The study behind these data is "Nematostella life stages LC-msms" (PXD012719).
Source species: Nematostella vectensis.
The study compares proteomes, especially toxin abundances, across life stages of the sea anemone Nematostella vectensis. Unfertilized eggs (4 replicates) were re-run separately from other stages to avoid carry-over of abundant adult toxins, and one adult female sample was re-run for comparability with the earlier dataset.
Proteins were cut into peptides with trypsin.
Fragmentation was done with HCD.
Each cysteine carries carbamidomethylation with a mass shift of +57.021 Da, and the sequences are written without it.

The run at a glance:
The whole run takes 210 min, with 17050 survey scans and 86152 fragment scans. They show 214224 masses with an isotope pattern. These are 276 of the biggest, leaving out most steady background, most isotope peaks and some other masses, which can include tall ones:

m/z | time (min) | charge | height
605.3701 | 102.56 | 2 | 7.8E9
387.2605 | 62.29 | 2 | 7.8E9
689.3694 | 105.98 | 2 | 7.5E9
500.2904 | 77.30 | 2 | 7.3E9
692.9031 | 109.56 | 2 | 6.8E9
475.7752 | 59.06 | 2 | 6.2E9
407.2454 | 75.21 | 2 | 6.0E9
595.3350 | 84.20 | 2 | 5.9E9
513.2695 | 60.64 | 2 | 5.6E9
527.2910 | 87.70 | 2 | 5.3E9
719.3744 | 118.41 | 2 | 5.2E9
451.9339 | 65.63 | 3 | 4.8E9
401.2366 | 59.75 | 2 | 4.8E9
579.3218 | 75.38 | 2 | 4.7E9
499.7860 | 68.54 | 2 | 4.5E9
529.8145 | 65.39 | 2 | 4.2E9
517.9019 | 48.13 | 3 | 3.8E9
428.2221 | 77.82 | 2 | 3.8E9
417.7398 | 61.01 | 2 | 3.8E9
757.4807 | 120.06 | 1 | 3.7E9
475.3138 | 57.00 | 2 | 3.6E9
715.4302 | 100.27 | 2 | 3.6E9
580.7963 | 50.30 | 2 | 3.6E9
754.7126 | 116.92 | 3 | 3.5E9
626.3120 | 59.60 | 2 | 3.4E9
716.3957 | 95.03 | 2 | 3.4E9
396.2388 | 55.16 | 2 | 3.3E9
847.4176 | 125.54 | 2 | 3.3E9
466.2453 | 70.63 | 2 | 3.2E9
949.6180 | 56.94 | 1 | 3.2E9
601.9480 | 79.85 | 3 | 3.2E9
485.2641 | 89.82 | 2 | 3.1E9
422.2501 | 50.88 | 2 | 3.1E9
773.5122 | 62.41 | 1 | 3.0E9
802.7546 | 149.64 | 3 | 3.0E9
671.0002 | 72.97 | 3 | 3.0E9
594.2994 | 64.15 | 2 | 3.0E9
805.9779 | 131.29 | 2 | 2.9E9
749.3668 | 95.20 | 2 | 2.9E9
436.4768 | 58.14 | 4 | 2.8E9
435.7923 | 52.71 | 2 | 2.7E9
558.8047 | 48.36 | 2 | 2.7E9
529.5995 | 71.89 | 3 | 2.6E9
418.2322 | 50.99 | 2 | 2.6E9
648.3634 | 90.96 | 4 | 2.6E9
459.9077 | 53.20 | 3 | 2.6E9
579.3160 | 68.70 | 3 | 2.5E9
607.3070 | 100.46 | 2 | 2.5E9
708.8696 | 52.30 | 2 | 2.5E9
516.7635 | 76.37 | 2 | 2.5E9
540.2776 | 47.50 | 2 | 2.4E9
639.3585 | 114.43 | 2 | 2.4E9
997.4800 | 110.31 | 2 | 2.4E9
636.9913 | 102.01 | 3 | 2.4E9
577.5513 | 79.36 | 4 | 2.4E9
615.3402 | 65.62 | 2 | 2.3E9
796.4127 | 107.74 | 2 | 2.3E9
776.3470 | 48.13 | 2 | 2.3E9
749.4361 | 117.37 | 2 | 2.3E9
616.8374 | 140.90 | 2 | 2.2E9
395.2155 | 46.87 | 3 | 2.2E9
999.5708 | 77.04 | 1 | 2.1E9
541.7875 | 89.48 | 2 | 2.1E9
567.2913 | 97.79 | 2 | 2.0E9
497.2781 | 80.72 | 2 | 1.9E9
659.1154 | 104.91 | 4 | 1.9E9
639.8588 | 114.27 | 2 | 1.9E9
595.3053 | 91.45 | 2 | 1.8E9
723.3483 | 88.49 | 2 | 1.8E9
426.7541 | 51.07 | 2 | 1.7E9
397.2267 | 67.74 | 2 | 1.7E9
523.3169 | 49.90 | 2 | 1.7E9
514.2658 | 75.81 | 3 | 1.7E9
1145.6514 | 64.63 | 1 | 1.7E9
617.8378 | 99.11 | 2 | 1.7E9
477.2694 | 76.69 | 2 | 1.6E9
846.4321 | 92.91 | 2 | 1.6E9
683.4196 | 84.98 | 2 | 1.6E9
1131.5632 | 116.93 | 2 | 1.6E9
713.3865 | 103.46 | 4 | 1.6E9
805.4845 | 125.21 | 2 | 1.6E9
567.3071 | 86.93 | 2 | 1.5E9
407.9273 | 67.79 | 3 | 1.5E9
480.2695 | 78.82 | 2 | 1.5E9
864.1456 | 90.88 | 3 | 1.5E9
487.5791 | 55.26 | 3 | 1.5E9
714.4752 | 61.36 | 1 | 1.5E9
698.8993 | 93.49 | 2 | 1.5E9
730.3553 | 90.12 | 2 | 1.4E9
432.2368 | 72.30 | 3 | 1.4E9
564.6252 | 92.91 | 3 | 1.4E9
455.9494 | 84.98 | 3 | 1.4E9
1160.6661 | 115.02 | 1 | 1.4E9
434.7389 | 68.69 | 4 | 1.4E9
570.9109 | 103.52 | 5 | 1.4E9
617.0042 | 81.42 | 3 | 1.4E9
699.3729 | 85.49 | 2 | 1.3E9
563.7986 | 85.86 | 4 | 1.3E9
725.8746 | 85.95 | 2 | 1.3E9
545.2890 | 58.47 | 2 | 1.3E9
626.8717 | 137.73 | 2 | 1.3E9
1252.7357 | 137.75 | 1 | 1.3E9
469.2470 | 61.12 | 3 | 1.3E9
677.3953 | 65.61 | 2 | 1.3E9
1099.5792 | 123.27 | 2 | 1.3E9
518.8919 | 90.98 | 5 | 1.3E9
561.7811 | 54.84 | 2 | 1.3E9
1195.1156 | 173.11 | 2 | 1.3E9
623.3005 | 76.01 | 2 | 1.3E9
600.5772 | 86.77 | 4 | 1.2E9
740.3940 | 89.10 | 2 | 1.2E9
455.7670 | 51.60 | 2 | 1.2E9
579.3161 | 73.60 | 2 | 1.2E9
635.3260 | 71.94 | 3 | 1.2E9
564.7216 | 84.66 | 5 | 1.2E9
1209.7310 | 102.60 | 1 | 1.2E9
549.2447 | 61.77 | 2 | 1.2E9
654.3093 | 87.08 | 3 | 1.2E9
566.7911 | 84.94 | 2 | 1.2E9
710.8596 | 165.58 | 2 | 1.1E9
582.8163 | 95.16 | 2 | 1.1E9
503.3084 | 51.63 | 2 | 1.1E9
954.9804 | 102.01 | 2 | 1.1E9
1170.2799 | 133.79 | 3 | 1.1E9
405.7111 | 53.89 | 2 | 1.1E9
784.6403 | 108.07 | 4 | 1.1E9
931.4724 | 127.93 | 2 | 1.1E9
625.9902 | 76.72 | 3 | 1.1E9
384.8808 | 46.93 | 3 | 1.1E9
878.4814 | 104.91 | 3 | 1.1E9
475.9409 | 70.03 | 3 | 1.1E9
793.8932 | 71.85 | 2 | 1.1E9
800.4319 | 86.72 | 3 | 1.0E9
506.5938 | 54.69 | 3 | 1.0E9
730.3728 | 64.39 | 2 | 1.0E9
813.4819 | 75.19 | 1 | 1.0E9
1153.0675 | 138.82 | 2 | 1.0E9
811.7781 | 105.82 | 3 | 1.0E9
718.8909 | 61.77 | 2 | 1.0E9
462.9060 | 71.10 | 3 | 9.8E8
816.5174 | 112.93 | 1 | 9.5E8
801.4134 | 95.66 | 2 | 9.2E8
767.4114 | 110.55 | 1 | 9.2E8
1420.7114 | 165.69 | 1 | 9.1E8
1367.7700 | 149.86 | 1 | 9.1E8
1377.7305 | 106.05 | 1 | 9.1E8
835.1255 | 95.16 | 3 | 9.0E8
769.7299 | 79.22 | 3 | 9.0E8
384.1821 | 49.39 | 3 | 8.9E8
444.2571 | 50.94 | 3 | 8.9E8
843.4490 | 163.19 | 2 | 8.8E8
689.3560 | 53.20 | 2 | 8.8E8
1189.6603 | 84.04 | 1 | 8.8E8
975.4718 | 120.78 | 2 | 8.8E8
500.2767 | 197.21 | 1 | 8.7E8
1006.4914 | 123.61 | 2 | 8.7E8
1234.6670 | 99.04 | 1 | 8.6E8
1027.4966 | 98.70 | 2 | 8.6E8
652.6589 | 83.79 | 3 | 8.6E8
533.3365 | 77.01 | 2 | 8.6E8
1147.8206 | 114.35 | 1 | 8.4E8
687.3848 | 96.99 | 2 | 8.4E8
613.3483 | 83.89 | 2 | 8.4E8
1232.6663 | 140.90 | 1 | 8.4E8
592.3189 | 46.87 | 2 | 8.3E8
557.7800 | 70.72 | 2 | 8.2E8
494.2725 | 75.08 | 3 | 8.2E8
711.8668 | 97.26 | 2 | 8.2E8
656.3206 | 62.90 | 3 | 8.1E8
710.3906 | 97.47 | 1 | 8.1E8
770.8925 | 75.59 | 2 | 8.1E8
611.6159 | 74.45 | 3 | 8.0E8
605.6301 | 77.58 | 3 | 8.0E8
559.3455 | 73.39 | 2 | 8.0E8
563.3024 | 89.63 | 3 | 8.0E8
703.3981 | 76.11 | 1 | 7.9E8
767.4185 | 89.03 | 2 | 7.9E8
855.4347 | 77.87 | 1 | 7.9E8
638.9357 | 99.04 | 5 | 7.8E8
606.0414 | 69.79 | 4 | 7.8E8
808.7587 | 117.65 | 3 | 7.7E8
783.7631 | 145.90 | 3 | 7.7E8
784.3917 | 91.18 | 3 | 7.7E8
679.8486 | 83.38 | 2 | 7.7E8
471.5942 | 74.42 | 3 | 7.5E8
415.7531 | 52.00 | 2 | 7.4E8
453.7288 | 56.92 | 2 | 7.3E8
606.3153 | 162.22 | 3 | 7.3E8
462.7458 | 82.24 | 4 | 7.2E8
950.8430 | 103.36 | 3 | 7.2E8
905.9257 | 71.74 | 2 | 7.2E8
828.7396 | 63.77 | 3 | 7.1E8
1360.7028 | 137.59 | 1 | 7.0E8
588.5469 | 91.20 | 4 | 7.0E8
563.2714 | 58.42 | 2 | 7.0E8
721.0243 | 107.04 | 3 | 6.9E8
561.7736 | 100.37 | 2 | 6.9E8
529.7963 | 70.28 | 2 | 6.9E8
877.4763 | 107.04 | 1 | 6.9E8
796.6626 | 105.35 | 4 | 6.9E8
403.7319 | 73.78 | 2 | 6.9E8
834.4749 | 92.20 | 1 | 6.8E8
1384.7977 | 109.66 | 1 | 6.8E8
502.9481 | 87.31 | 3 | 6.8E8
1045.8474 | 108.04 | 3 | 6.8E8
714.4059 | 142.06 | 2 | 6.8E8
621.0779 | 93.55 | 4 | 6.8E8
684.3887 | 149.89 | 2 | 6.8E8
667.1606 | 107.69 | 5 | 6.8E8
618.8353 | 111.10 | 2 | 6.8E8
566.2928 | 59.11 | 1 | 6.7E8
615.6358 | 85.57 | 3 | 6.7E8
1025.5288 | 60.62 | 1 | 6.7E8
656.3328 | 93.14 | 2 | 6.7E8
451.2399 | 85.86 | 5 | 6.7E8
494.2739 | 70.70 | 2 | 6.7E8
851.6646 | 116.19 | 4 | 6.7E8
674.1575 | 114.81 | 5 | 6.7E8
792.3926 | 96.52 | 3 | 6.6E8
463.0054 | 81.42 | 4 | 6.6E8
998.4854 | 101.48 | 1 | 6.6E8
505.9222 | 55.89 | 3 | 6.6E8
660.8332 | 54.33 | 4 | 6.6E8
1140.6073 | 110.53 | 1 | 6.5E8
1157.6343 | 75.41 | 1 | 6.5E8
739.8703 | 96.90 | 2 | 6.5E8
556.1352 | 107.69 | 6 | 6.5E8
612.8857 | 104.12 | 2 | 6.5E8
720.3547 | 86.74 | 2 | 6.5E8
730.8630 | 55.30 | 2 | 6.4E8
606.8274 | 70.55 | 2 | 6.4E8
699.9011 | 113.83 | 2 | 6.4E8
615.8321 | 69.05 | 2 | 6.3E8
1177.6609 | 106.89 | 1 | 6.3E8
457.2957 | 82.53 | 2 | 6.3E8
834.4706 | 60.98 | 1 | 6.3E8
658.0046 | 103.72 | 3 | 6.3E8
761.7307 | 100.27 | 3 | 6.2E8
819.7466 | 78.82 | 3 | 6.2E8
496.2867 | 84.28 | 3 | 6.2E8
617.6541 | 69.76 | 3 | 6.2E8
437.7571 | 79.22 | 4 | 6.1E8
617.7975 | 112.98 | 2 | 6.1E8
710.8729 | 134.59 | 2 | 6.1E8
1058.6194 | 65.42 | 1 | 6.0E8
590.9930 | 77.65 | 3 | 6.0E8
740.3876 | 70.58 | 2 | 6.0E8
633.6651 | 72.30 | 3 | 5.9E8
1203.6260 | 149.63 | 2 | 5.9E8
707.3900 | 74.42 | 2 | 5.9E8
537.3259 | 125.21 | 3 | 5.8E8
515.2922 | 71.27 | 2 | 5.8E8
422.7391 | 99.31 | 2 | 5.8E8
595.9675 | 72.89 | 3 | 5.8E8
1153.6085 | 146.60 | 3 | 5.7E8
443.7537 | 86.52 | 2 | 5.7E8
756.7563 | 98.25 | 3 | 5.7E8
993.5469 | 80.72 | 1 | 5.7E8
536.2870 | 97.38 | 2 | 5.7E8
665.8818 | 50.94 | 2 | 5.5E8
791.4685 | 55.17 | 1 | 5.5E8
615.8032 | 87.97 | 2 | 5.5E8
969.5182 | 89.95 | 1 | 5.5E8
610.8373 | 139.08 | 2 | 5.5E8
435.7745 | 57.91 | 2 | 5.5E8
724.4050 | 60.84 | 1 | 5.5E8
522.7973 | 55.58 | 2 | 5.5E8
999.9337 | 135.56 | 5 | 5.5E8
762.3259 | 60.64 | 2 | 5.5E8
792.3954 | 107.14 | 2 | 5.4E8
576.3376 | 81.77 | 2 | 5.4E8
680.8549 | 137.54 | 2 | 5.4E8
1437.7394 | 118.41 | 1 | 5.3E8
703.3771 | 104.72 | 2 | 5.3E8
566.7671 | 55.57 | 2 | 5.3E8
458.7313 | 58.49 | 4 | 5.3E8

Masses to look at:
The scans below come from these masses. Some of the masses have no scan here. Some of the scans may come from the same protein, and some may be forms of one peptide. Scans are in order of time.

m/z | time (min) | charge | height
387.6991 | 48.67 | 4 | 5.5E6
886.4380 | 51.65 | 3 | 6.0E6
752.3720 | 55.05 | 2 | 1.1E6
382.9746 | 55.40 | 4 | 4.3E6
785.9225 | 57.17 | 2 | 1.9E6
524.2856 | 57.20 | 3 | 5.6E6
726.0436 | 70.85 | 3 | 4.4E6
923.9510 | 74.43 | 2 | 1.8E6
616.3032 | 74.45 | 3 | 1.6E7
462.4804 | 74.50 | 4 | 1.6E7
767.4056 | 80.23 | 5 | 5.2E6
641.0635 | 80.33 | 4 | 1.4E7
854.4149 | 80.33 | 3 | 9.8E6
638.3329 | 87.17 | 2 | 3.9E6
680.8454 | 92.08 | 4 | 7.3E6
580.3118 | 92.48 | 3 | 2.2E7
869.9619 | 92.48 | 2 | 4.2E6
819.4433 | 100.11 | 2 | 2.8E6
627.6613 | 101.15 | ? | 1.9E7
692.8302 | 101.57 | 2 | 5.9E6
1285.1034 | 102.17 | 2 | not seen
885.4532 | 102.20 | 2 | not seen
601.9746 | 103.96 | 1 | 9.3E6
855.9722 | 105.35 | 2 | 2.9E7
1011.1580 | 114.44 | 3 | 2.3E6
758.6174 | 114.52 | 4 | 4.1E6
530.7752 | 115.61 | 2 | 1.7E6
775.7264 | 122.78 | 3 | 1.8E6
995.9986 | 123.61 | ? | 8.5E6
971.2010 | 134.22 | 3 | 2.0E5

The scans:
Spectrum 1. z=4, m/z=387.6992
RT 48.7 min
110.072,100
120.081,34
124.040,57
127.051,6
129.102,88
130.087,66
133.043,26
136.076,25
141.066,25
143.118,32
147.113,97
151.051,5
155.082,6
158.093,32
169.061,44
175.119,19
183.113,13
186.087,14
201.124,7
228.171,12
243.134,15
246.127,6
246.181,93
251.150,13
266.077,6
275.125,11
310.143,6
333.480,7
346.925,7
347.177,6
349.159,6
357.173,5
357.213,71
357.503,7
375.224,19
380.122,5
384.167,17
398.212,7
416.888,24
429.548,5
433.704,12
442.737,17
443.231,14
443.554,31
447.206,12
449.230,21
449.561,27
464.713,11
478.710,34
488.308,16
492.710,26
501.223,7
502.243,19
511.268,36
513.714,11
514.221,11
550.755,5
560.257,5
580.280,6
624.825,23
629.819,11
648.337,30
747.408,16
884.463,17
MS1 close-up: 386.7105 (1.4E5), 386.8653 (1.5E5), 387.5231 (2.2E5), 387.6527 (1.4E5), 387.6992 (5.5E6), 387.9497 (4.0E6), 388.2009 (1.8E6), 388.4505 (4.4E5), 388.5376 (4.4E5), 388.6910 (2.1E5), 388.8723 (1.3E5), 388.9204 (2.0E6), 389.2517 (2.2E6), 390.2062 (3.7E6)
Assigned peaks: -
Leading candidate: no confident match

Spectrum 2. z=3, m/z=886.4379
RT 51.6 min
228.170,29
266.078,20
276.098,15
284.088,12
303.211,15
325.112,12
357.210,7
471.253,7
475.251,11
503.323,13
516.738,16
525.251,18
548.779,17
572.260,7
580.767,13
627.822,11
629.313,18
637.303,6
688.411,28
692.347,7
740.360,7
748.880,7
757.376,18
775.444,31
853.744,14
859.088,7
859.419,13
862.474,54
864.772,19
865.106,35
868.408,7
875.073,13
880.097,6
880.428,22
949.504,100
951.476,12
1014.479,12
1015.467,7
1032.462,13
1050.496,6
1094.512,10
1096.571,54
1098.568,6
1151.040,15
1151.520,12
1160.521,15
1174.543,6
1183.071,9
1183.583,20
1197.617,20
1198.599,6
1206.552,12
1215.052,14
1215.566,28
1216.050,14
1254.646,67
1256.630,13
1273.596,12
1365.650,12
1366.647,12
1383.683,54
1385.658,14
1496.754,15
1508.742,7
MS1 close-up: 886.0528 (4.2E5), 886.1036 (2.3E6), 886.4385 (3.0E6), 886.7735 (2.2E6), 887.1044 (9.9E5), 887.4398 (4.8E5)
Assigned peaks:
228.170 b2
303.211 y2
357.210 b3
471.253 b4
503.323 y4
516.738 b9++
572.260 b10-NH3++
580.767 b10++
629.313 b6
637.303 b11++
740.360 b7-NH3
757.376 b7
868.408 b8-NH3
880.428 prec-H2O+++
1014.479 b9-H2O
1032.462 b9
1050.496 y19++
1151.040 y21++
1160.521 b10
1198.599 y11
1206.552 y22-H2O++
1215.566 y22++
1273.596 b11
1366.647 y13-H2O
Leading candidate: VKENSAQQM(+15.99)QIEGTFSSSGETVKR, uncertain, 40%

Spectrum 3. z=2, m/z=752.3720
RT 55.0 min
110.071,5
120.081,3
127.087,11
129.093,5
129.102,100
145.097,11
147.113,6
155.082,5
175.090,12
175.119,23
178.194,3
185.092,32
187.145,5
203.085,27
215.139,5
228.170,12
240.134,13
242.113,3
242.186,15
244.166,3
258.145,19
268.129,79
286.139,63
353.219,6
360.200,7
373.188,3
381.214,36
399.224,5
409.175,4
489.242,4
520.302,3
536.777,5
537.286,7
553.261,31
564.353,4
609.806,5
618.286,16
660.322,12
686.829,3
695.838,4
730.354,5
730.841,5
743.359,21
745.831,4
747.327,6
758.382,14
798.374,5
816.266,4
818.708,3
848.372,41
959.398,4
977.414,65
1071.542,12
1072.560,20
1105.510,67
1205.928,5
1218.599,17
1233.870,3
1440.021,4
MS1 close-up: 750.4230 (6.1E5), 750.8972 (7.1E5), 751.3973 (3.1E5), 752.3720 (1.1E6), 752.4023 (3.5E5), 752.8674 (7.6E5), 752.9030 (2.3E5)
Assigned peaks:
175.119 y1
185.092 b2
187.145 internal TI-CO
215.139 internal TI
242.186 internal IK
258.145 a3
268.129 b3-H2O
286.139 b3
360.200 y3
381.214 b4-H2O
399.224 b4
489.242 y4
553.261 y9++
609.806 y10++
618.286 y5
660.322 y11++
686.829 y12-H2O++
695.838 y12++
743.359 prec-H2O++
747.327 y6
848.372 y7
959.398 y8-H2O
977.414 y8
1105.510 y9
1218.599 y10
Leading candidate: (+42.01)-AATIKETEEENAR, probable, 90%

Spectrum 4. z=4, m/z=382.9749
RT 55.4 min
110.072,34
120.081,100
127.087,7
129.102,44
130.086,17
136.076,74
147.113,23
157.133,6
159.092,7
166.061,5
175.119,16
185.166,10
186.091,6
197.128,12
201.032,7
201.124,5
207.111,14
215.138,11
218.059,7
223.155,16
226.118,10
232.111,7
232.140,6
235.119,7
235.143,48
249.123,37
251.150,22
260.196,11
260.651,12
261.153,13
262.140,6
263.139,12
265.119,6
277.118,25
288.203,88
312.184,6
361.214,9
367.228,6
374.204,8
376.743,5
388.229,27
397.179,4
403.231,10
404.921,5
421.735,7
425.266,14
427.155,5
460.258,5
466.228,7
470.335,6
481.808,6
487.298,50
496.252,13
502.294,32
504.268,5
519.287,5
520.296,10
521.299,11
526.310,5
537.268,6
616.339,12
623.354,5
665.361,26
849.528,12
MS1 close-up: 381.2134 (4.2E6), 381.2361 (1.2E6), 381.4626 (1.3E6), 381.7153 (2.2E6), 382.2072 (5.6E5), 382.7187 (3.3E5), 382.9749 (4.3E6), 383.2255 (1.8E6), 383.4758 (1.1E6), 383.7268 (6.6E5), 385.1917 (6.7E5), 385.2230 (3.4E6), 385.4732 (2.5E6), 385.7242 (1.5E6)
Assigned peaks:
110.072 imm. H
129.102 y1-H2O
130.086 y1-NH3
147.113 y1
218.059 b2
367.228 y9+++
376.743 y6++
404.921 y10+++
425.266 y7++
481.808 y8++
849.528 y7
Leading candidate: GCVIHLPHLLNKK, probable, 90%

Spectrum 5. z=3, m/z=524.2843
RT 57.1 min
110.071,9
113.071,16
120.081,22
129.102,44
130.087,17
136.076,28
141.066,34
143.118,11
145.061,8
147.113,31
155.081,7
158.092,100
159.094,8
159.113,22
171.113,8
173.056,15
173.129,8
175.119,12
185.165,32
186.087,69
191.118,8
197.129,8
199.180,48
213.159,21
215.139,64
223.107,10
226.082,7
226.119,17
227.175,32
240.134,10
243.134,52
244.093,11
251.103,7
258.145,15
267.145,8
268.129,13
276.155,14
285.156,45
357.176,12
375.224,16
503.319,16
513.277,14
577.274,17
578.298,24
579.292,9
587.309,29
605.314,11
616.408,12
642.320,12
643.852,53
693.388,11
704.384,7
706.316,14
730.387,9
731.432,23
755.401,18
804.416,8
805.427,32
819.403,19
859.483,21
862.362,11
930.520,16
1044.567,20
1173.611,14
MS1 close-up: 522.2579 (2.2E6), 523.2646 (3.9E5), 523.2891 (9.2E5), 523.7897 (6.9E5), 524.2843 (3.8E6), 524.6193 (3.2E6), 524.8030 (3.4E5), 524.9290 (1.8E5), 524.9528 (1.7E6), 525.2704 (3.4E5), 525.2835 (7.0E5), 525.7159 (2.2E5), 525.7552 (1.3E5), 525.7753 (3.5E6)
Assigned peaks:
129.102 y1-H2O
130.087 y1-NH3
143.118 internal AV-CO
147.113 y1
158.092 a2
159.094 a2 13C
171.113 internal AV
185.165 internal VL-CO
186.087 b2
213.159 internal VL
215.139 internal LE-CO
226.082 internal EN-H2O
243.134 internal LE
244.093 internal EN
258.145 y2-H2O
267.145 b3-H2O
268.129 b3-NH3
276.155 y2
285.156 b3
357.176 internal LEN
375.224 y3
503.319 y4
578.298 y10-H2O++
587.309 y10++
616.408 y5
643.852 y11++
693.388 y12++
731.432 y6
859.483 y7
930.520 y8
1044.567 y9
1173.611 y10
Leading candidate: NAVLENAQDIKVEK, secure, 99%

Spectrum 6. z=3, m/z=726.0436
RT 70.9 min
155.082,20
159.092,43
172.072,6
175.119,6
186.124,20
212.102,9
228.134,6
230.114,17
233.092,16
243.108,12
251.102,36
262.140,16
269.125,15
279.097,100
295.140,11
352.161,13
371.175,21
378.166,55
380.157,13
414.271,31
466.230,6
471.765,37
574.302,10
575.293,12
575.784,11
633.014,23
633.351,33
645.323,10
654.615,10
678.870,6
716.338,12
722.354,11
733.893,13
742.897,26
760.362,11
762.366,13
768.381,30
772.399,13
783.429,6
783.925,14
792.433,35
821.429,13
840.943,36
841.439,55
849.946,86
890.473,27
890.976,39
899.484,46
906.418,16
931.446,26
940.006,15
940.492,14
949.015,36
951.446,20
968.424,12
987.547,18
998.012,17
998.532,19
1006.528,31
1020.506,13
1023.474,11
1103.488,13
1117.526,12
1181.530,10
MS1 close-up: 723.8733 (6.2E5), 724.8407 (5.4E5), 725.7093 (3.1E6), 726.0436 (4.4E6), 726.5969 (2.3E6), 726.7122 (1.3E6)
Assigned peaks: -
Leading candidate: none found

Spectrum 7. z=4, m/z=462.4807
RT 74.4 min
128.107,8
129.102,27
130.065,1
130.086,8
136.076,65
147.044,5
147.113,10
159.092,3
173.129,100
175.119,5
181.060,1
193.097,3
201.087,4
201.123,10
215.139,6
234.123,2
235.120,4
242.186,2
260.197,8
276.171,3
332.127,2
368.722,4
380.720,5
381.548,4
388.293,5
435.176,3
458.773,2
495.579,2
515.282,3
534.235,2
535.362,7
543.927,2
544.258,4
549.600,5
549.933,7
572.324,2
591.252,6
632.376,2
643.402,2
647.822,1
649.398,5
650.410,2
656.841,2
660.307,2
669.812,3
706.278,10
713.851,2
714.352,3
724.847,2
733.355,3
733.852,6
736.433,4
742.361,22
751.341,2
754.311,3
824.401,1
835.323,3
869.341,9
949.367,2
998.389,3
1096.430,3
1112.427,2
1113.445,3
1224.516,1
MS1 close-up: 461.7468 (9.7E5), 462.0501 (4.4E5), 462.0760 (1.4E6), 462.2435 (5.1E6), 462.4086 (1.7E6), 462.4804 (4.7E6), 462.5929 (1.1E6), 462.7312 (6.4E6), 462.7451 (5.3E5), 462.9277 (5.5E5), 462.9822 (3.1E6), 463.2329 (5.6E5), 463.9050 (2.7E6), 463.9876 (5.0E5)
Assigned peaks:
129.102 y1-H2O
130.086 y1-NH3
136.076 imm. Y
147.113 y1
173.129 a2
201.123 b2
242.186 y2-H2O
260.197 y2
276.171 internal FK
380.720 y6-H2O++
388.293 y3
535.362 y4
549.600 y13+++
549.933 y13+++ 13C
632.376 y5-NH3
647.822 y10-NH3++
649.398 y5
713.851 y11++
714.352 y11++ 13C
733.355 y12-H2O++
733.852 y12-NH3++
742.361 y12++
Leading candidate: SIYGDRFDDENFKLK, secure, 99%

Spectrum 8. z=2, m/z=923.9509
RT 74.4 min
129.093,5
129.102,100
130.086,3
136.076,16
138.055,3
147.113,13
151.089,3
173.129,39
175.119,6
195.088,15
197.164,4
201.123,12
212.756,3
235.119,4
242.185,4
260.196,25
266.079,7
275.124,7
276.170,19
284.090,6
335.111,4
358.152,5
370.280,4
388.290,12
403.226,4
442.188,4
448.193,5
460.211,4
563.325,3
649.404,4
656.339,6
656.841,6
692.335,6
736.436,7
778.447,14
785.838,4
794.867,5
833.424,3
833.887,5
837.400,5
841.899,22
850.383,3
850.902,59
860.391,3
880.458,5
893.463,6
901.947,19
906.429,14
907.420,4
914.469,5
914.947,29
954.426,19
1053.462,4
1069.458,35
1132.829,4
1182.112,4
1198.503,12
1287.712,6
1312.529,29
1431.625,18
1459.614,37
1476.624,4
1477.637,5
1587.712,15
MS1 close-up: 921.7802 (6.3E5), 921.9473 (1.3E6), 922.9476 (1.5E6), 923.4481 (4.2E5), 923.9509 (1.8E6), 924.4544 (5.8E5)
The same neutral mass as scan 7, in a different charge state and at about the same time. The peaks in common include scan 7's b2, y1, y2, y3 and y5.
Assigned peaks:
129.102 y1-H2O
130.086 y1-NH3
136.076 imm. Y
147.113 y1
173.129 a2
201.123 b2
242.185 y2-H2O
260.196 y2
276.170 internal FK
370.280 y3-H2O
388.290 y3
649.404 y5
656.339 y10++
656.841 y10++ 13C
692.335 b6
778.447 y6
785.838 b13-NH3++
841.899 b14-H2O++
850.902 b14++
893.463 y7
914.947 prec-H2O++
954.426 b8
1069.458 b9
1198.503 b10
1312.529 b11
1431.625 a12
1459.614 b12
1587.712 b13
Leading candidate: SIYGDRFDDENFKLK, secure, 99%

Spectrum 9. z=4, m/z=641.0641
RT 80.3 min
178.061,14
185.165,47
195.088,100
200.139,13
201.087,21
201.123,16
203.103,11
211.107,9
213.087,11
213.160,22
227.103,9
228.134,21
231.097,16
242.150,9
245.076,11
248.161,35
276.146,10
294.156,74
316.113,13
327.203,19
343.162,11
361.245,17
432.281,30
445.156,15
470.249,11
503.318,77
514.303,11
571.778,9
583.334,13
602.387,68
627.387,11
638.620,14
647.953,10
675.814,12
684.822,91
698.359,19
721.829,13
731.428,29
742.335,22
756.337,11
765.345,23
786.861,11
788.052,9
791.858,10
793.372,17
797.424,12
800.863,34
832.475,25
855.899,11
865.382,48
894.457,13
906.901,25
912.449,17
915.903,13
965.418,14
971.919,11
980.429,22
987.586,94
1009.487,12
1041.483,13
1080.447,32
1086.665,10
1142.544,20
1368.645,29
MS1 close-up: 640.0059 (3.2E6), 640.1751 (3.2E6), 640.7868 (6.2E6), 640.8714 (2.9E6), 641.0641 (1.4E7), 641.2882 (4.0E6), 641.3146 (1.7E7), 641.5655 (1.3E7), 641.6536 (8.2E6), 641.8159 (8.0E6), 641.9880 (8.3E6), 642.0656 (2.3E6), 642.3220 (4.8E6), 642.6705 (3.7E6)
Assigned peaks:
201.087 b2
242.150 internal VAA
248.161 y2
316.113 b3
361.245 y3
432.281 y4
445.156 b4
503.318 y5
602.387 y6
721.829 b13++
731.428 y7
756.337 b14-H2O++
765.345 b14++
791.858 b15-H2O++
800.863 b15++
832.475 y8
865.382 b16++
906.901 b17-H2O++
915.903 b17++
971.919 b18-NH3++
980.429 b18++
Leading candidate: AEDELKNANDRADSAETEVAALTK, secure, 99%

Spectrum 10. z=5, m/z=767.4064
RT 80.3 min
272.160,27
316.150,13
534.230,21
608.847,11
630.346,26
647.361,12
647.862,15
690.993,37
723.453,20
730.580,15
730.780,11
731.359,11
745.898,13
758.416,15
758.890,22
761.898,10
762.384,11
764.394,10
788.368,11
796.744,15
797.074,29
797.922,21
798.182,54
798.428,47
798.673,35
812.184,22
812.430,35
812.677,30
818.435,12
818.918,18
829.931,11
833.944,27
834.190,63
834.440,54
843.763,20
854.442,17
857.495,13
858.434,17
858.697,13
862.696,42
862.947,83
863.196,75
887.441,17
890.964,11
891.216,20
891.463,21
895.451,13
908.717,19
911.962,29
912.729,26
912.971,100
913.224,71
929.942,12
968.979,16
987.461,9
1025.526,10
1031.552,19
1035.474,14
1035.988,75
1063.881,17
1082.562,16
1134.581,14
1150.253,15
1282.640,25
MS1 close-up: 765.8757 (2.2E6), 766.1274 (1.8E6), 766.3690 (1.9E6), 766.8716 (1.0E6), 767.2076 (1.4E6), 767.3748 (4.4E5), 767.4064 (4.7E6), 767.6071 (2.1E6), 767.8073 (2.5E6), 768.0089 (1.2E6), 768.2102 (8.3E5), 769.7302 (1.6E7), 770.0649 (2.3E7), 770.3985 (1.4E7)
Assigned peaks:
272.160 b3
630.346 y6
647.361 y12++
647.862 y12++ 13C
761.898 y15++
764.394 y21+++
796.744 y22+++
797.074 y22+++ 13C
818.918 y16++
857.495 y8
887.441 y17++
968.979 y18++
1025.526 y19++
1082.562 y30+++
Leading candidate: ALSLDSGPPLIKDHPQLIYHNGGDEHGIVKPSGELK at M+1, probable, 90%

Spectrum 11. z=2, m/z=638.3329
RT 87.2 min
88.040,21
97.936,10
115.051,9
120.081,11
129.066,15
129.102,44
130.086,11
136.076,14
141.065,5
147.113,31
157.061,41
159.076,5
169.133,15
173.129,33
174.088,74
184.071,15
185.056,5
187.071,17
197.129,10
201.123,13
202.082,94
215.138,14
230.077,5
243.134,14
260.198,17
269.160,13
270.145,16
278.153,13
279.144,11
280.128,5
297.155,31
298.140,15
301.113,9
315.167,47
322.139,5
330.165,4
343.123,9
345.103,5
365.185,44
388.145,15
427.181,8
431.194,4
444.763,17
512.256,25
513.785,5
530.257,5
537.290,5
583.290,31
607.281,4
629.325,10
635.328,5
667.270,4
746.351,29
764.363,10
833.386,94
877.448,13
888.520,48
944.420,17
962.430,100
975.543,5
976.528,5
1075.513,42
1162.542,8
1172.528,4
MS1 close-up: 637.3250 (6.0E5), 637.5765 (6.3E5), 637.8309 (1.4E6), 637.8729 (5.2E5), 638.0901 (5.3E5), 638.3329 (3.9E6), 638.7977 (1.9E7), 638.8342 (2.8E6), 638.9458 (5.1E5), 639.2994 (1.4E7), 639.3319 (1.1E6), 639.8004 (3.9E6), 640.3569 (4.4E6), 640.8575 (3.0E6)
Assigned peaks:
88.040 imm. D
120.081 imm. F
129.102 y1-H2O
130.086 y1-NH3
147.113 y1
159.076 a2
187.071 b2
260.198 y2
301.113 b3
388.145 b4
444.763 y8++
629.325 prec-H2O++
888.520 y8
975.543 y9
Leading candidate: ADNSPAFDVVLK, probable, 90%

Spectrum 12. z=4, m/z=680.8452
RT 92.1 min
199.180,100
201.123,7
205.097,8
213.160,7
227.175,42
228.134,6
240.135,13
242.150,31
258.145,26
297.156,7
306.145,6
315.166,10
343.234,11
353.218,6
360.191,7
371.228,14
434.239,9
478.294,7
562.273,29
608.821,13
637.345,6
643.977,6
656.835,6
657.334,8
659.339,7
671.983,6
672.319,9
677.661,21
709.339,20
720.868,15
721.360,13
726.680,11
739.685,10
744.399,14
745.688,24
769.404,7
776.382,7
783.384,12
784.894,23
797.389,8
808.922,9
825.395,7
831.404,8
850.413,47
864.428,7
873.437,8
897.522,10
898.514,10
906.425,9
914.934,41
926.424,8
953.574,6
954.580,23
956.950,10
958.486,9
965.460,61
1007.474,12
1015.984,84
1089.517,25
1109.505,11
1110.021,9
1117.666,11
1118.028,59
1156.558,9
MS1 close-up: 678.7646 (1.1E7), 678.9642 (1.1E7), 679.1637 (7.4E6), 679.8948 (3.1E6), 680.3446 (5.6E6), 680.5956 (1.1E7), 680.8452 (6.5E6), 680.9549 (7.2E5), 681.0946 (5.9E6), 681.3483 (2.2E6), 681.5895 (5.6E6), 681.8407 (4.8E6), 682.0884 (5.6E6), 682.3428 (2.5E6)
Assigned peaks:
199.180 a2
201.123 internal LS
205.097 internal GF
227.175 b2
228.134 internal GLG
240.135 internal LSG-H2O
258.145 internal LSG
306.145 internal GFT
315.166 internal SGLG
343.234 a4
353.218 b4-H2O
371.228 b4
562.273 y5
643.977 y16+++
656.835 y11++
657.334 y11++ 13C
677.661 y17+++
709.339 y6
720.868 y12++
726.680 y18+++
745.688 y19+++
776.382 y13-NH3++
783.384 y20+++
784.894 y13++
831.404 y22+++
850.413 y14++
906.425 y15-NH3++
914.934 y15++
956.950 y16-NH3++
965.460 y16++
1007.474 y17-NH3++
1015.984 y17++
1089.517 y18++
1109.505 y19-NH3++
1118.028 y19++
1156.558 y10
Leading candidate: ILSGLGFTTEMQQRPVNHFSGGWR at M+2, secure, 99%

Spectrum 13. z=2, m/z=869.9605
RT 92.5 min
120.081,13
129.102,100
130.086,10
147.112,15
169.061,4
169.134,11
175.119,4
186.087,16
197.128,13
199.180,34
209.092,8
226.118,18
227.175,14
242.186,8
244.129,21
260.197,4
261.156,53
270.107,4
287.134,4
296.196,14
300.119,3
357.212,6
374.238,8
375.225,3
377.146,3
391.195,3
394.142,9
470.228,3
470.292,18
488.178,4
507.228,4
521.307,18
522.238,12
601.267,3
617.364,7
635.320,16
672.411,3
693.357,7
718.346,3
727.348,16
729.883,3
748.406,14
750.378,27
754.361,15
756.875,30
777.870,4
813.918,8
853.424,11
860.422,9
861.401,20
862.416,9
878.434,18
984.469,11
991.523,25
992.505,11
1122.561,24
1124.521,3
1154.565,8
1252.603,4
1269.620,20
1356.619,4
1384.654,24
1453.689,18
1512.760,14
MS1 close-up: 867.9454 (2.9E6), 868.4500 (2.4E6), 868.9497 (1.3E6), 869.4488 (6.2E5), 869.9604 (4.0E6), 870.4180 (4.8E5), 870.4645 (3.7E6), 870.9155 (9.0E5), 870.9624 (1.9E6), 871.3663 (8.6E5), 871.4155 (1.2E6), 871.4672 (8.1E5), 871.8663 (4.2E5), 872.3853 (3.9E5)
Assigned peaks:
120.081 imm. F
129.102 y1-H2O
130.086 y1-NH3
147.112 y1
186.087 internal QG
199.180 a2
227.175 b2
242.186 internal IK
244.129 y2-NH3
261.156 y2
357.212 y3-NH3
374.238 y3
377.146 internal GGDF
391.195 internal KDF
394.142 internal DFM
470.292 b4
507.228 internal DFMI
521.307 y4
522.238 internal KDFM
617.364 b5
635.320 y11++
693.357 y6
748.406 b6
750.378 y7
756.875 y13++
860.422 y8-H2O
861.401 y8-NH3
878.434 y8
991.523 y9
1122.561 y10
1252.603 y11-NH3
1269.620 y11
1384.654 y12
1512.760 y13
Leading candidate: IIKDFMIQGGDFINK, secure, 99%

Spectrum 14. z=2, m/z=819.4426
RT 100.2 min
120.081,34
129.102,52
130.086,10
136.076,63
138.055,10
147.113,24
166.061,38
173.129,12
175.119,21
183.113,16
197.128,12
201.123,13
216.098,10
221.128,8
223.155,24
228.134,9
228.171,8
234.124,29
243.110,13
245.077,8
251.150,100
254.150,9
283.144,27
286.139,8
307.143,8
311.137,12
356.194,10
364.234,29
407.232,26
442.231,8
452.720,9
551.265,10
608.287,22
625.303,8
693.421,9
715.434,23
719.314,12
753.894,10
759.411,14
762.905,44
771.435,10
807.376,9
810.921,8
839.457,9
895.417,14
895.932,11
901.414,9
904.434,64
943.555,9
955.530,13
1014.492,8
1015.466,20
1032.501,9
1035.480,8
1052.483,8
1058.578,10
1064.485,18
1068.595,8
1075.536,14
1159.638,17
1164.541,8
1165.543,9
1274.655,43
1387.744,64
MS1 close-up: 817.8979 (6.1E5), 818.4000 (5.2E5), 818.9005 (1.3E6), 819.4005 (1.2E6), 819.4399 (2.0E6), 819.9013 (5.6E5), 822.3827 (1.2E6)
Assigned peaks:
175.119 y1
223.155 a2
251.150 b2
364.234 b3
753.894 y13-H2O++
762.905 y13++
943.555 y8
1058.578 y9
1159.638 y10
1274.655 y11
1387.744 y12
Leading candidate: IHLDTDENLLSVIR, secure, 99%

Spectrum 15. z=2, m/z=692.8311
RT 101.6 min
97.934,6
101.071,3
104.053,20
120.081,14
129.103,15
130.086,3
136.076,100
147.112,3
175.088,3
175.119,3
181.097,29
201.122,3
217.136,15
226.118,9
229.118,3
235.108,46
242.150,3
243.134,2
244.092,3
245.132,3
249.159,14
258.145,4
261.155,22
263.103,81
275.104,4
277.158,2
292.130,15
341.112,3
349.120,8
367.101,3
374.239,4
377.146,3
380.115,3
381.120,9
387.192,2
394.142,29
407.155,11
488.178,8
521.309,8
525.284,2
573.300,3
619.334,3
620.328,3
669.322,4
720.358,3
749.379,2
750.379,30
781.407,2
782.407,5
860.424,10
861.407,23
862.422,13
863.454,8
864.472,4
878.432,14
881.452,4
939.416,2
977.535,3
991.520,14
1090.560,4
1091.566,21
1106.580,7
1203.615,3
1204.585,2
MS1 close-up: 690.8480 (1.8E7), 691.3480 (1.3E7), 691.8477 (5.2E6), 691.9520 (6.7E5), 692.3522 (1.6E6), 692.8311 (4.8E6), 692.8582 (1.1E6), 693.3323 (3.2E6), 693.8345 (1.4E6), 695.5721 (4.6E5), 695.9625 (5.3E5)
Against scan 13, the neutral mass is about 354.26 Da lighter. The peaks in common include that scan's y1, y2, y3, y4, y7, y8 and y9. Shifted by that mass: scan 13's b5 to 263.103 (b2 here), b6 to 394.142 (b3 here).
Assigned peaks:
101.071 imm. Q
104.053 imm. M
120.081 imm. F
129.103 y1-H2O
130.086 y1-NH3
147.112 y1
217.136 internal MI-CO
235.108 a2
242.150 internal IQ
245.132 internal MI
261.155 y2
263.103 b2
374.239 y3
377.146 internal GGDF
394.142 b3
521.309 y4
750.379 y7
860.424 y8-H2O
861.407 y8-NH3
878.432 y8
991.520 y9
Leading candidate: DFMIQGGDFINK, secure, 99%

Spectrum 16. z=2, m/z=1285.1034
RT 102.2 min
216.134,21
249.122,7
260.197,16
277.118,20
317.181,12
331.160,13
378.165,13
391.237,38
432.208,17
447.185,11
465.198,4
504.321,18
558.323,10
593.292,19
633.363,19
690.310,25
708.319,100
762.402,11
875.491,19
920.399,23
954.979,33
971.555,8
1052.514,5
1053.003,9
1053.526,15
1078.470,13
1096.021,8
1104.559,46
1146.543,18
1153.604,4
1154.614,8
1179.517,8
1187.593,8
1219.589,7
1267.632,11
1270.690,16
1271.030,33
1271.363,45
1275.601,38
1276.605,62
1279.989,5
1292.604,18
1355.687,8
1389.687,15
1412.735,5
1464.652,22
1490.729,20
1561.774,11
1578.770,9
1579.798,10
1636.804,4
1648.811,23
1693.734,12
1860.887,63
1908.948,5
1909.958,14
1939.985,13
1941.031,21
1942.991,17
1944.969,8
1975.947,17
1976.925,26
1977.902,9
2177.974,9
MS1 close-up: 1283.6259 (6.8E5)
Assigned peaks:
216.134 internal SK
249.122 a2
260.197 y2
277.118 b2
317.181 internal TSK
331.160 internal SKD
378.165 b3
391.237 y3
432.208 internal TSKD
447.185 b4-H2O
465.198 b4
504.321 y4
593.292 b5
633.363 y5
690.310 b6-H2O
708.319 b6
762.402 y6
875.491 y7
920.399 b8
1052.514 y20++
1078.470 b10
1096.021 y21++
1104.559 y10
1146.543 y22++
1179.517 b11
1219.589 y11
1275.601 prec-H2O++
1276.605 y12
1292.604 b12
1389.687 y13
1464.652 b14
1490.729 y14
1561.774 y15
1648.811 y16
1693.734 b17
1860.887 y18
2177.974 b21
Leading candidate: FETSKDPDSATLGDGGDIEEIMLK at M+1, secure, 99%

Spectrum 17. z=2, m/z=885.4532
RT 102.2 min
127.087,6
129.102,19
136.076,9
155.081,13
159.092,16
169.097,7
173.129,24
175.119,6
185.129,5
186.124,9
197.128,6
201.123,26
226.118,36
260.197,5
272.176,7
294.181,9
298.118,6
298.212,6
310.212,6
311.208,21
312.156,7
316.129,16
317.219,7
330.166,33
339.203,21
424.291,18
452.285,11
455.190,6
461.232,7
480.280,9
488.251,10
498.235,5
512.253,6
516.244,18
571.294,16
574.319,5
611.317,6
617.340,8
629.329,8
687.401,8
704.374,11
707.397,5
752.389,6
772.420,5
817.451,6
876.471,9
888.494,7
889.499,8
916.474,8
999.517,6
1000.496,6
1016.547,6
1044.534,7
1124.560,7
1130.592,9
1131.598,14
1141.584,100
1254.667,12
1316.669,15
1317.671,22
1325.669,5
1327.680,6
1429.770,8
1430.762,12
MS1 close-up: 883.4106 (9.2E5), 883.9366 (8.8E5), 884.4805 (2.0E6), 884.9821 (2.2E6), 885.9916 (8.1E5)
Assigned peaks:
129.102 y1-H2O
159.092 imm. W
173.129 a2
185.129 internal LA
201.123 b2
226.118 internal PQ
298.118 internal EW-H2O
298.212 internal LLA
312.156 b3-H2O
316.129 internal EW
330.166 b3
339.203 internal LPQ
455.190 internal PQND
461.232 y4
488.251 a4
498.235 b4-H2O
516.244 b4
571.294 y10++
574.319 y5
611.317 b5-H2O
629.329 b5
687.401 y6
916.474 y8
1044.534 y9
1124.560 y10-NH3
1141.584 y10
1254.667 y11
Leading candidate: TVEWLPQNDLLANEK, secure, 99%

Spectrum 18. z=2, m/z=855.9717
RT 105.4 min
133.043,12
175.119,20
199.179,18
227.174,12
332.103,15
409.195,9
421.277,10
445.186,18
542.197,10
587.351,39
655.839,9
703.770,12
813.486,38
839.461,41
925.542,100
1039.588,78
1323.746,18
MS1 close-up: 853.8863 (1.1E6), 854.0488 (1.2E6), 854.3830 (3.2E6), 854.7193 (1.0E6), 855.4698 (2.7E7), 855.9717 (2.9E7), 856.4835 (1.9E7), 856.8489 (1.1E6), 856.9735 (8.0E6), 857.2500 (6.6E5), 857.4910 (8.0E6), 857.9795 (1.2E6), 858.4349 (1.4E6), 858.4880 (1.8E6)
Assigned peaks:
133.043 imm. C(cam)
175.119 y1
199.179 a2
227.174 b2
332.103 internal CGN
445.186 internal LCGN
587.351 y5
925.542 y8
1039.588 y9
1323.746 y12
Leading candidate: LLCGNLNPLQGELIR at M+1, probable, 90%

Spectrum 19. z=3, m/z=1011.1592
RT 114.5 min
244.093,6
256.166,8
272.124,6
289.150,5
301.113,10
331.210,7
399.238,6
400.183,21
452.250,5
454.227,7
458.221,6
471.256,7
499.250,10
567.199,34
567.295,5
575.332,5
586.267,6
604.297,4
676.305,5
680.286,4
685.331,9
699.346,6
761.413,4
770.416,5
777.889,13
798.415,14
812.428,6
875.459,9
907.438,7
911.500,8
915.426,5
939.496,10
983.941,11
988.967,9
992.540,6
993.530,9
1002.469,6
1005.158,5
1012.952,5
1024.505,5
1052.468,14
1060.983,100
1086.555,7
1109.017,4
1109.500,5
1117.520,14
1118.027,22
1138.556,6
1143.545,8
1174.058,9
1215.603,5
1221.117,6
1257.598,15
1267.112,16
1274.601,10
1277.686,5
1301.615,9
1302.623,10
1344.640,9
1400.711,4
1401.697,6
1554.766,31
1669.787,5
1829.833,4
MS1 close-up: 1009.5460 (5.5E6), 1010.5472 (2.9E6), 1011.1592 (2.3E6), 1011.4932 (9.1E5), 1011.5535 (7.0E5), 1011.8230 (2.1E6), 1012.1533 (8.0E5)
Assigned peaks:
244.093 internal DQ
272.124 b3
301.113 internal GDQ
331.210 y3
399.238 internal VWL
400.183 b4
471.256 a5
499.250 b5
567.199 internal PGHCD
575.332 y5
685.331 b6
761.413 y6
770.416 a7
777.889 y13++
798.415 b7
875.459 y7
911.500 b8
915.426 y15++
983.941 y16++
1005.158 prec-H2O+++
1052.468 y18-NH3++
1060.983 y18++
1109.017 y19-NH3++
1117.520 y19++
1118.027 y19++ 13C
1143.545 y9
1174.058 y20++
1257.598 y10
1267.112 y21++
1344.640 b12-H2O
1554.766 y13
1669.787 y14
1829.833 y15
Leading candidate: VGDQVWLIPGHCDPTVNMHNWMLGVR, secure, 99%

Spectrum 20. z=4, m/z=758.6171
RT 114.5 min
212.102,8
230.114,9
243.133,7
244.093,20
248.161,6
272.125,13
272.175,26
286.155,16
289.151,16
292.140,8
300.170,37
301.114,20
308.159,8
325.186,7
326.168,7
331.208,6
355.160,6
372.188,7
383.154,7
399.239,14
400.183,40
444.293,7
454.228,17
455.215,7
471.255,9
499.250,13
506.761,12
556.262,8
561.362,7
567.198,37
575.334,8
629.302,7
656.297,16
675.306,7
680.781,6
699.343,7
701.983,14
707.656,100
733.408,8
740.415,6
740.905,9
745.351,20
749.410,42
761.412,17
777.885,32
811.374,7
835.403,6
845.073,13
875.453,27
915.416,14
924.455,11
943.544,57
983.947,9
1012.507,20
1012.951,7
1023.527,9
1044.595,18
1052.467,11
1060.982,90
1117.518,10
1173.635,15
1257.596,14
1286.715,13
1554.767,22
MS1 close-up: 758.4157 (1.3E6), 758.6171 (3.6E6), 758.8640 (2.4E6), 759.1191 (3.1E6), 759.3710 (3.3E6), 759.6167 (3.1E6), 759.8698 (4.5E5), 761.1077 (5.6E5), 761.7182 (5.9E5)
Same neutral mass as scan 19, in a different charge state and at about the same time. Recurring here: scan 19's y7, y10, y13, y13++, y15++, y16++, y18++ and y19++.
Assigned peaks:
244.093 internal DQ
272.125 b3
272.175 internal WL-CO
286.155 internal VW
292.140 internal PGH
300.170 internal WL
301.114 internal GDQ
331.208 y3
372.188 a4
383.154 b4-NH3
399.239 internal VWL
400.183 b4
444.293 y4
471.255 a5
499.250 b5
506.761 y8++
567.198 internal PGHCD
575.334 y5
629.302 y10++
656.297 y16+++
675.306 y17+++
707.656 y18+++
745.351 y19+++
761.412 y6
777.885 y13++
835.403 y14++
845.073 y21+++
875.453 y7
915.416 y15++
983.947 y16++
1012.507 y8
1052.467 y18-NH3++
1060.982 y18++
1117.518 y19++
1257.596 y10
1554.767 y13
Leading candidate: VGDQVWLIPGHCDPTVNMHNWMLGVR, secure, 99%

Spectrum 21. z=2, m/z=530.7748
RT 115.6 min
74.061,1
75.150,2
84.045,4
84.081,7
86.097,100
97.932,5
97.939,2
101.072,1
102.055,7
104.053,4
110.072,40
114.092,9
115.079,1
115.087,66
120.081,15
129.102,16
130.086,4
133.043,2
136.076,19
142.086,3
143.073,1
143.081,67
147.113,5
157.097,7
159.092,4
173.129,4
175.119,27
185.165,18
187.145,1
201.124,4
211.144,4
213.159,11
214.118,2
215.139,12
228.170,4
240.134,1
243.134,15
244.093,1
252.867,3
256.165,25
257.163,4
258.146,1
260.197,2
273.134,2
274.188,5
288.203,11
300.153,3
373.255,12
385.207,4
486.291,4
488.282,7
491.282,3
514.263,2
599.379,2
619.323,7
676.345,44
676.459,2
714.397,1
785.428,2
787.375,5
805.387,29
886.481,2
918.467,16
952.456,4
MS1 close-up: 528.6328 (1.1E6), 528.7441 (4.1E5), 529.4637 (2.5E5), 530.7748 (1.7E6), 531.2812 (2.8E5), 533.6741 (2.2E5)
Assigned peaks:
84.045 imm. E-H2O
86.097 imm. L/I
102.055 imm. E
104.053 imm. M
115.087 a1
143.081 b1
175.119 y1
215.139 internal LE-CO
228.170 a2
243.134 internal LE
256.165 b2
257.163 y2-NH3
274.188 y2
300.153 internal LEG
373.255 y3
385.207 b3
488.282 y4
619.323 y5
676.345 y6
805.387 y7
918.467 y8
Leading candidate: (+43.01)-VLEGMDVVR, probable, 90%

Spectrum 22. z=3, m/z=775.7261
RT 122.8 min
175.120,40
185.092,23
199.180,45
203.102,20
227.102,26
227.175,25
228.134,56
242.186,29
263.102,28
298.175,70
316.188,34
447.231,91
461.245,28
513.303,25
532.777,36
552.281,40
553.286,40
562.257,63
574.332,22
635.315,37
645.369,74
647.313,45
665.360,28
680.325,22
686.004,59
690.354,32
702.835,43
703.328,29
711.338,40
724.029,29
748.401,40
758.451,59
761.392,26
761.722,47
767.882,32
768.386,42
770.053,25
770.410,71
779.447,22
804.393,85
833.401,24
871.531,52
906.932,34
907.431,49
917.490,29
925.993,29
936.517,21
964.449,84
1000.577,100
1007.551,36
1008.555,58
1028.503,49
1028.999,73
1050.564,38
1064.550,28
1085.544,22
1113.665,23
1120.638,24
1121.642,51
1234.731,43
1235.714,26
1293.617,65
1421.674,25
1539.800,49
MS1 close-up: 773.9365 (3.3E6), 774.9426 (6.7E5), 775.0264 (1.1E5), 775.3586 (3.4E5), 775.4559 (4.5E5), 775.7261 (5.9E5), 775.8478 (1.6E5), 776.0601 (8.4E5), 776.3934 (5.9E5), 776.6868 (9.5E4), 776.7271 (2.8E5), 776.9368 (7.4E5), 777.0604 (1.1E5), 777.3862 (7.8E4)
Assigned peaks:
175.120 y1
242.186 a2
447.231 y5
513.303 b4
532.777 y10++
562.257 y6
647.313 y13++
686.004 y19+++
690.354 y7
702.835 y14-NH3++
711.338 y14++
761.392 b13++
767.882 y15++
768.386 y15++ 13C
770.053 prec-NH3+++
804.393 y8
833.401 y16++
906.932 y17++
907.431 y17++ 13C
917.490 y9
964.449 y18++
1028.503 y19++
1028.999 y19++ 13C
1064.550 y10
1293.617 y13
1421.674 y14
Leading candidate: (+43.01)-IIKDFMIQGGDFINKDGTGGR, uncertain, 45% / IIK(+43.01)DFMIQGGDFINKDGTGGR, uncertain, 40%

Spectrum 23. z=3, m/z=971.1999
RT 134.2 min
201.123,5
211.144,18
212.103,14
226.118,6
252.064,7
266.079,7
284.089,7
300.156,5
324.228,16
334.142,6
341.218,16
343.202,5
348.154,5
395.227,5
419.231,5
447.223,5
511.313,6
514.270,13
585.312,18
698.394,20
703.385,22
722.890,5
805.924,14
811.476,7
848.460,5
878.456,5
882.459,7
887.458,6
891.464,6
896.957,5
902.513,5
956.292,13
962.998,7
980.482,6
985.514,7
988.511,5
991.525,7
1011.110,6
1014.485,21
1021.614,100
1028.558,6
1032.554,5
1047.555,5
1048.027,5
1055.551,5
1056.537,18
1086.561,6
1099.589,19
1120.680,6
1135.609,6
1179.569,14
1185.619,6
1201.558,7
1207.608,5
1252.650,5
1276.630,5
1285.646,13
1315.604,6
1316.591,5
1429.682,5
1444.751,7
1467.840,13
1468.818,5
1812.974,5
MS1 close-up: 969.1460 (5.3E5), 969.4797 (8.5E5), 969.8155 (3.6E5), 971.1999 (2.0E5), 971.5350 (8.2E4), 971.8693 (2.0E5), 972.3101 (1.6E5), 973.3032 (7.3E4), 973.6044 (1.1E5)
Assigned peaks:
211.144 b2
212.103 internal NP
324.228 b3
348.154 internal PSY
447.223 internal PSYV
511.313 y10++
514.270 y5
585.312 y6
698.394 y7
722.890 b12++
805.924 b14-H2O++
811.476 y8
887.458 b15-H2O++
985.514 b17-H2O++
1021.614 y10
1028.558 b8
1099.589 b9
1120.680 y11
1444.751 b12
1467.840 y14
1812.974 y17
Leading candidate: IPLLYQYHAPTFPSYVPLLLAGNPAR, probable, 90%
Looks chimeric with: EGIIVLDWPFDDGAAPPK, charge 2, m/z 970.50; its peaks: b3 300.156, y3 341.218, y10 1014.485, b11 1285.646, y12 1315.604

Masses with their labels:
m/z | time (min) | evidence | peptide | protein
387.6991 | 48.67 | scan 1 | unknown | -
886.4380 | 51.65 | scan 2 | VKENSAQQM(+15.99)QIEGTFSSSGETVKR (only a guess) | -
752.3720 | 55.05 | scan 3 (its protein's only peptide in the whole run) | (+42.01)-AATIKETEEENAR | FYVE-type domain-containing protein (A7SKV8) (rests on one peptide)
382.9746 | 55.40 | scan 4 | GCVIHLPHLLNKK | JmjC domain-containing protein (A7S1Y1)
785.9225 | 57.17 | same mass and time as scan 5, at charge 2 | NAVLENAQDIKVEK | ATP-binding cassette sub-family F member 1 (A7SNE4)
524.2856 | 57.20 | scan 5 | NAVLENAQDIKVEK | ATP-binding cassette sub-family F member 1 (A7SNE4)
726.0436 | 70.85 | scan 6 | unknown | -
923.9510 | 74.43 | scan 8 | SIYGDRFDDENFKLK | Peptidyl-prolyl cis-trans isomerase (A7SNV4)
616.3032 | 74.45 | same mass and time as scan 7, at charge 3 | SIYGDRFDDENFKLK | Peptidyl-prolyl cis-trans isomerase (A7SNV4)
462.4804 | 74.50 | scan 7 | SIYGDRFDDENFKLK | Peptidyl-prolyl cis-trans isomerase (A7SNV4)
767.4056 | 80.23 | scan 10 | ALSLDSGPPLIKDHPQLIYHNGGDEHGIVKPSGELK at M+1 | D-serine dehydratase-like domain-containing protein (A7SRW6)
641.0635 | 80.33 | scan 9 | AEDELKNANDRADSAETEVAALTK | Tropomyosin (Q6S5G5)
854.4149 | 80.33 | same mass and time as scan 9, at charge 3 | AEDELKNANDRADSAETEVAALTK | Tropomyosin (Q6S5G5)
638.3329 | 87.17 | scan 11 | ADNSPAFDVVLK | ATP-binding cassette sub-family F member 1 (A7SNE4)
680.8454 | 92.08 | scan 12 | ILSGLGFTTEMQQRPVNHFSGGWR at M+2 | ATP-binding cassette sub-family F member 1 (A7SNE4)
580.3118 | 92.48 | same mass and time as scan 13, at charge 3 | IIKDFMIQGGDFINK | Peptidyl-prolyl cis-trans isomerase (A7SNV4)
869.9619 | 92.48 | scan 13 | IIKDFMIQGGDFINK | Peptidyl-prolyl cis-trans isomerase (A7SNV4)
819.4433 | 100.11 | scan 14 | IHLDTDENLLSVIR | JmjC domain-containing protein (A7S1Y1)
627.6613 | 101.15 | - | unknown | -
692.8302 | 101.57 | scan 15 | DFMIQGGDFINK | Peptidyl-prolyl cis-trans isomerase (A7SNV4)
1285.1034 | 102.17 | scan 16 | FETSKDPDSATLGDGGDIEEIMLK at M+1 | JmjC domain-containing protein (A7S1Y1)
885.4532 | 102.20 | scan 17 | TVEWLPQNDLLANEK | Glucuronosyltransferase (A7SKW9)
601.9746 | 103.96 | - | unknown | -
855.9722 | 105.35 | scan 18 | LLCGNLNPLQGELIR at M+1 | ATP-binding cassette sub-family F member 1 (A7SNE4)
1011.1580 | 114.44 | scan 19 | VGDQVWLIPGHCDPTVNMHNWMLGVR | D-serine dehydratase-like domain-containing protein (A7SRW6)
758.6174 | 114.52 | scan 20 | VGDQVWLIPGHCDPTVNMHNWMLGVR | D-serine dehydratase-like domain-containing protein (A7SRW6)
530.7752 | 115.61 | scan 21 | (+43.01)-VLEGMDVVR | Peptidyl-prolyl cis-trans isomerase (A7SNV4)
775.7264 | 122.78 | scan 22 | (+43.01)-IIKDFMIQGGDFINKDGTGGR (site uncertain) | Peptidyl-prolyl cis-trans isomerase (A7SNV4)
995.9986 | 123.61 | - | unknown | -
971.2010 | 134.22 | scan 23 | IPLLYQYHAPTFPSYVPLLLAGNPAR | Glucuronosyltransferase (A7SKW9)

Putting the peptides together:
- Scans 4, 14 and 16: 3 peptides of JmjC domain-containing protein (NEMVEDRAFT_v1g242274, A7S1Y1). These scans cover residues 212-225, 383-406 and 478-490 of its 513 residues.
- Scans 5, 11, 12 and 18: 4 peptides of ATP-binding cassette sub-family F member 1 (NEMVEDRAFT_v1g172449, A7SNE4). These scans cover residues 17-30, 93-104, 156-179 and 394-408 of its 569 residues.
- Scans 7, 8, 13, 15, 21 and 22: 5 peptides of Peptidyl-prolyl cis-trans isomerase (NEMVEDRAFT_v1g215109, A7SNV4). These scans cover residues 88-123 and 164-172 of its 207 residues.
- Scans 10, 19 and 20: 2 peptides of D-serine dehydratase-like domain-containing protein (NEMVEDRAFT_v1g216488, A7SRW6). These scans cover residues 211-272 of its 289 residues.
- Scans 17 and 23: 2 peptides of Glucuronosyltransferase (NEMVEDRAFT_v1g122091, A7SKW9). These scans cover residues 142-167 and 315-329 of its 491 residues.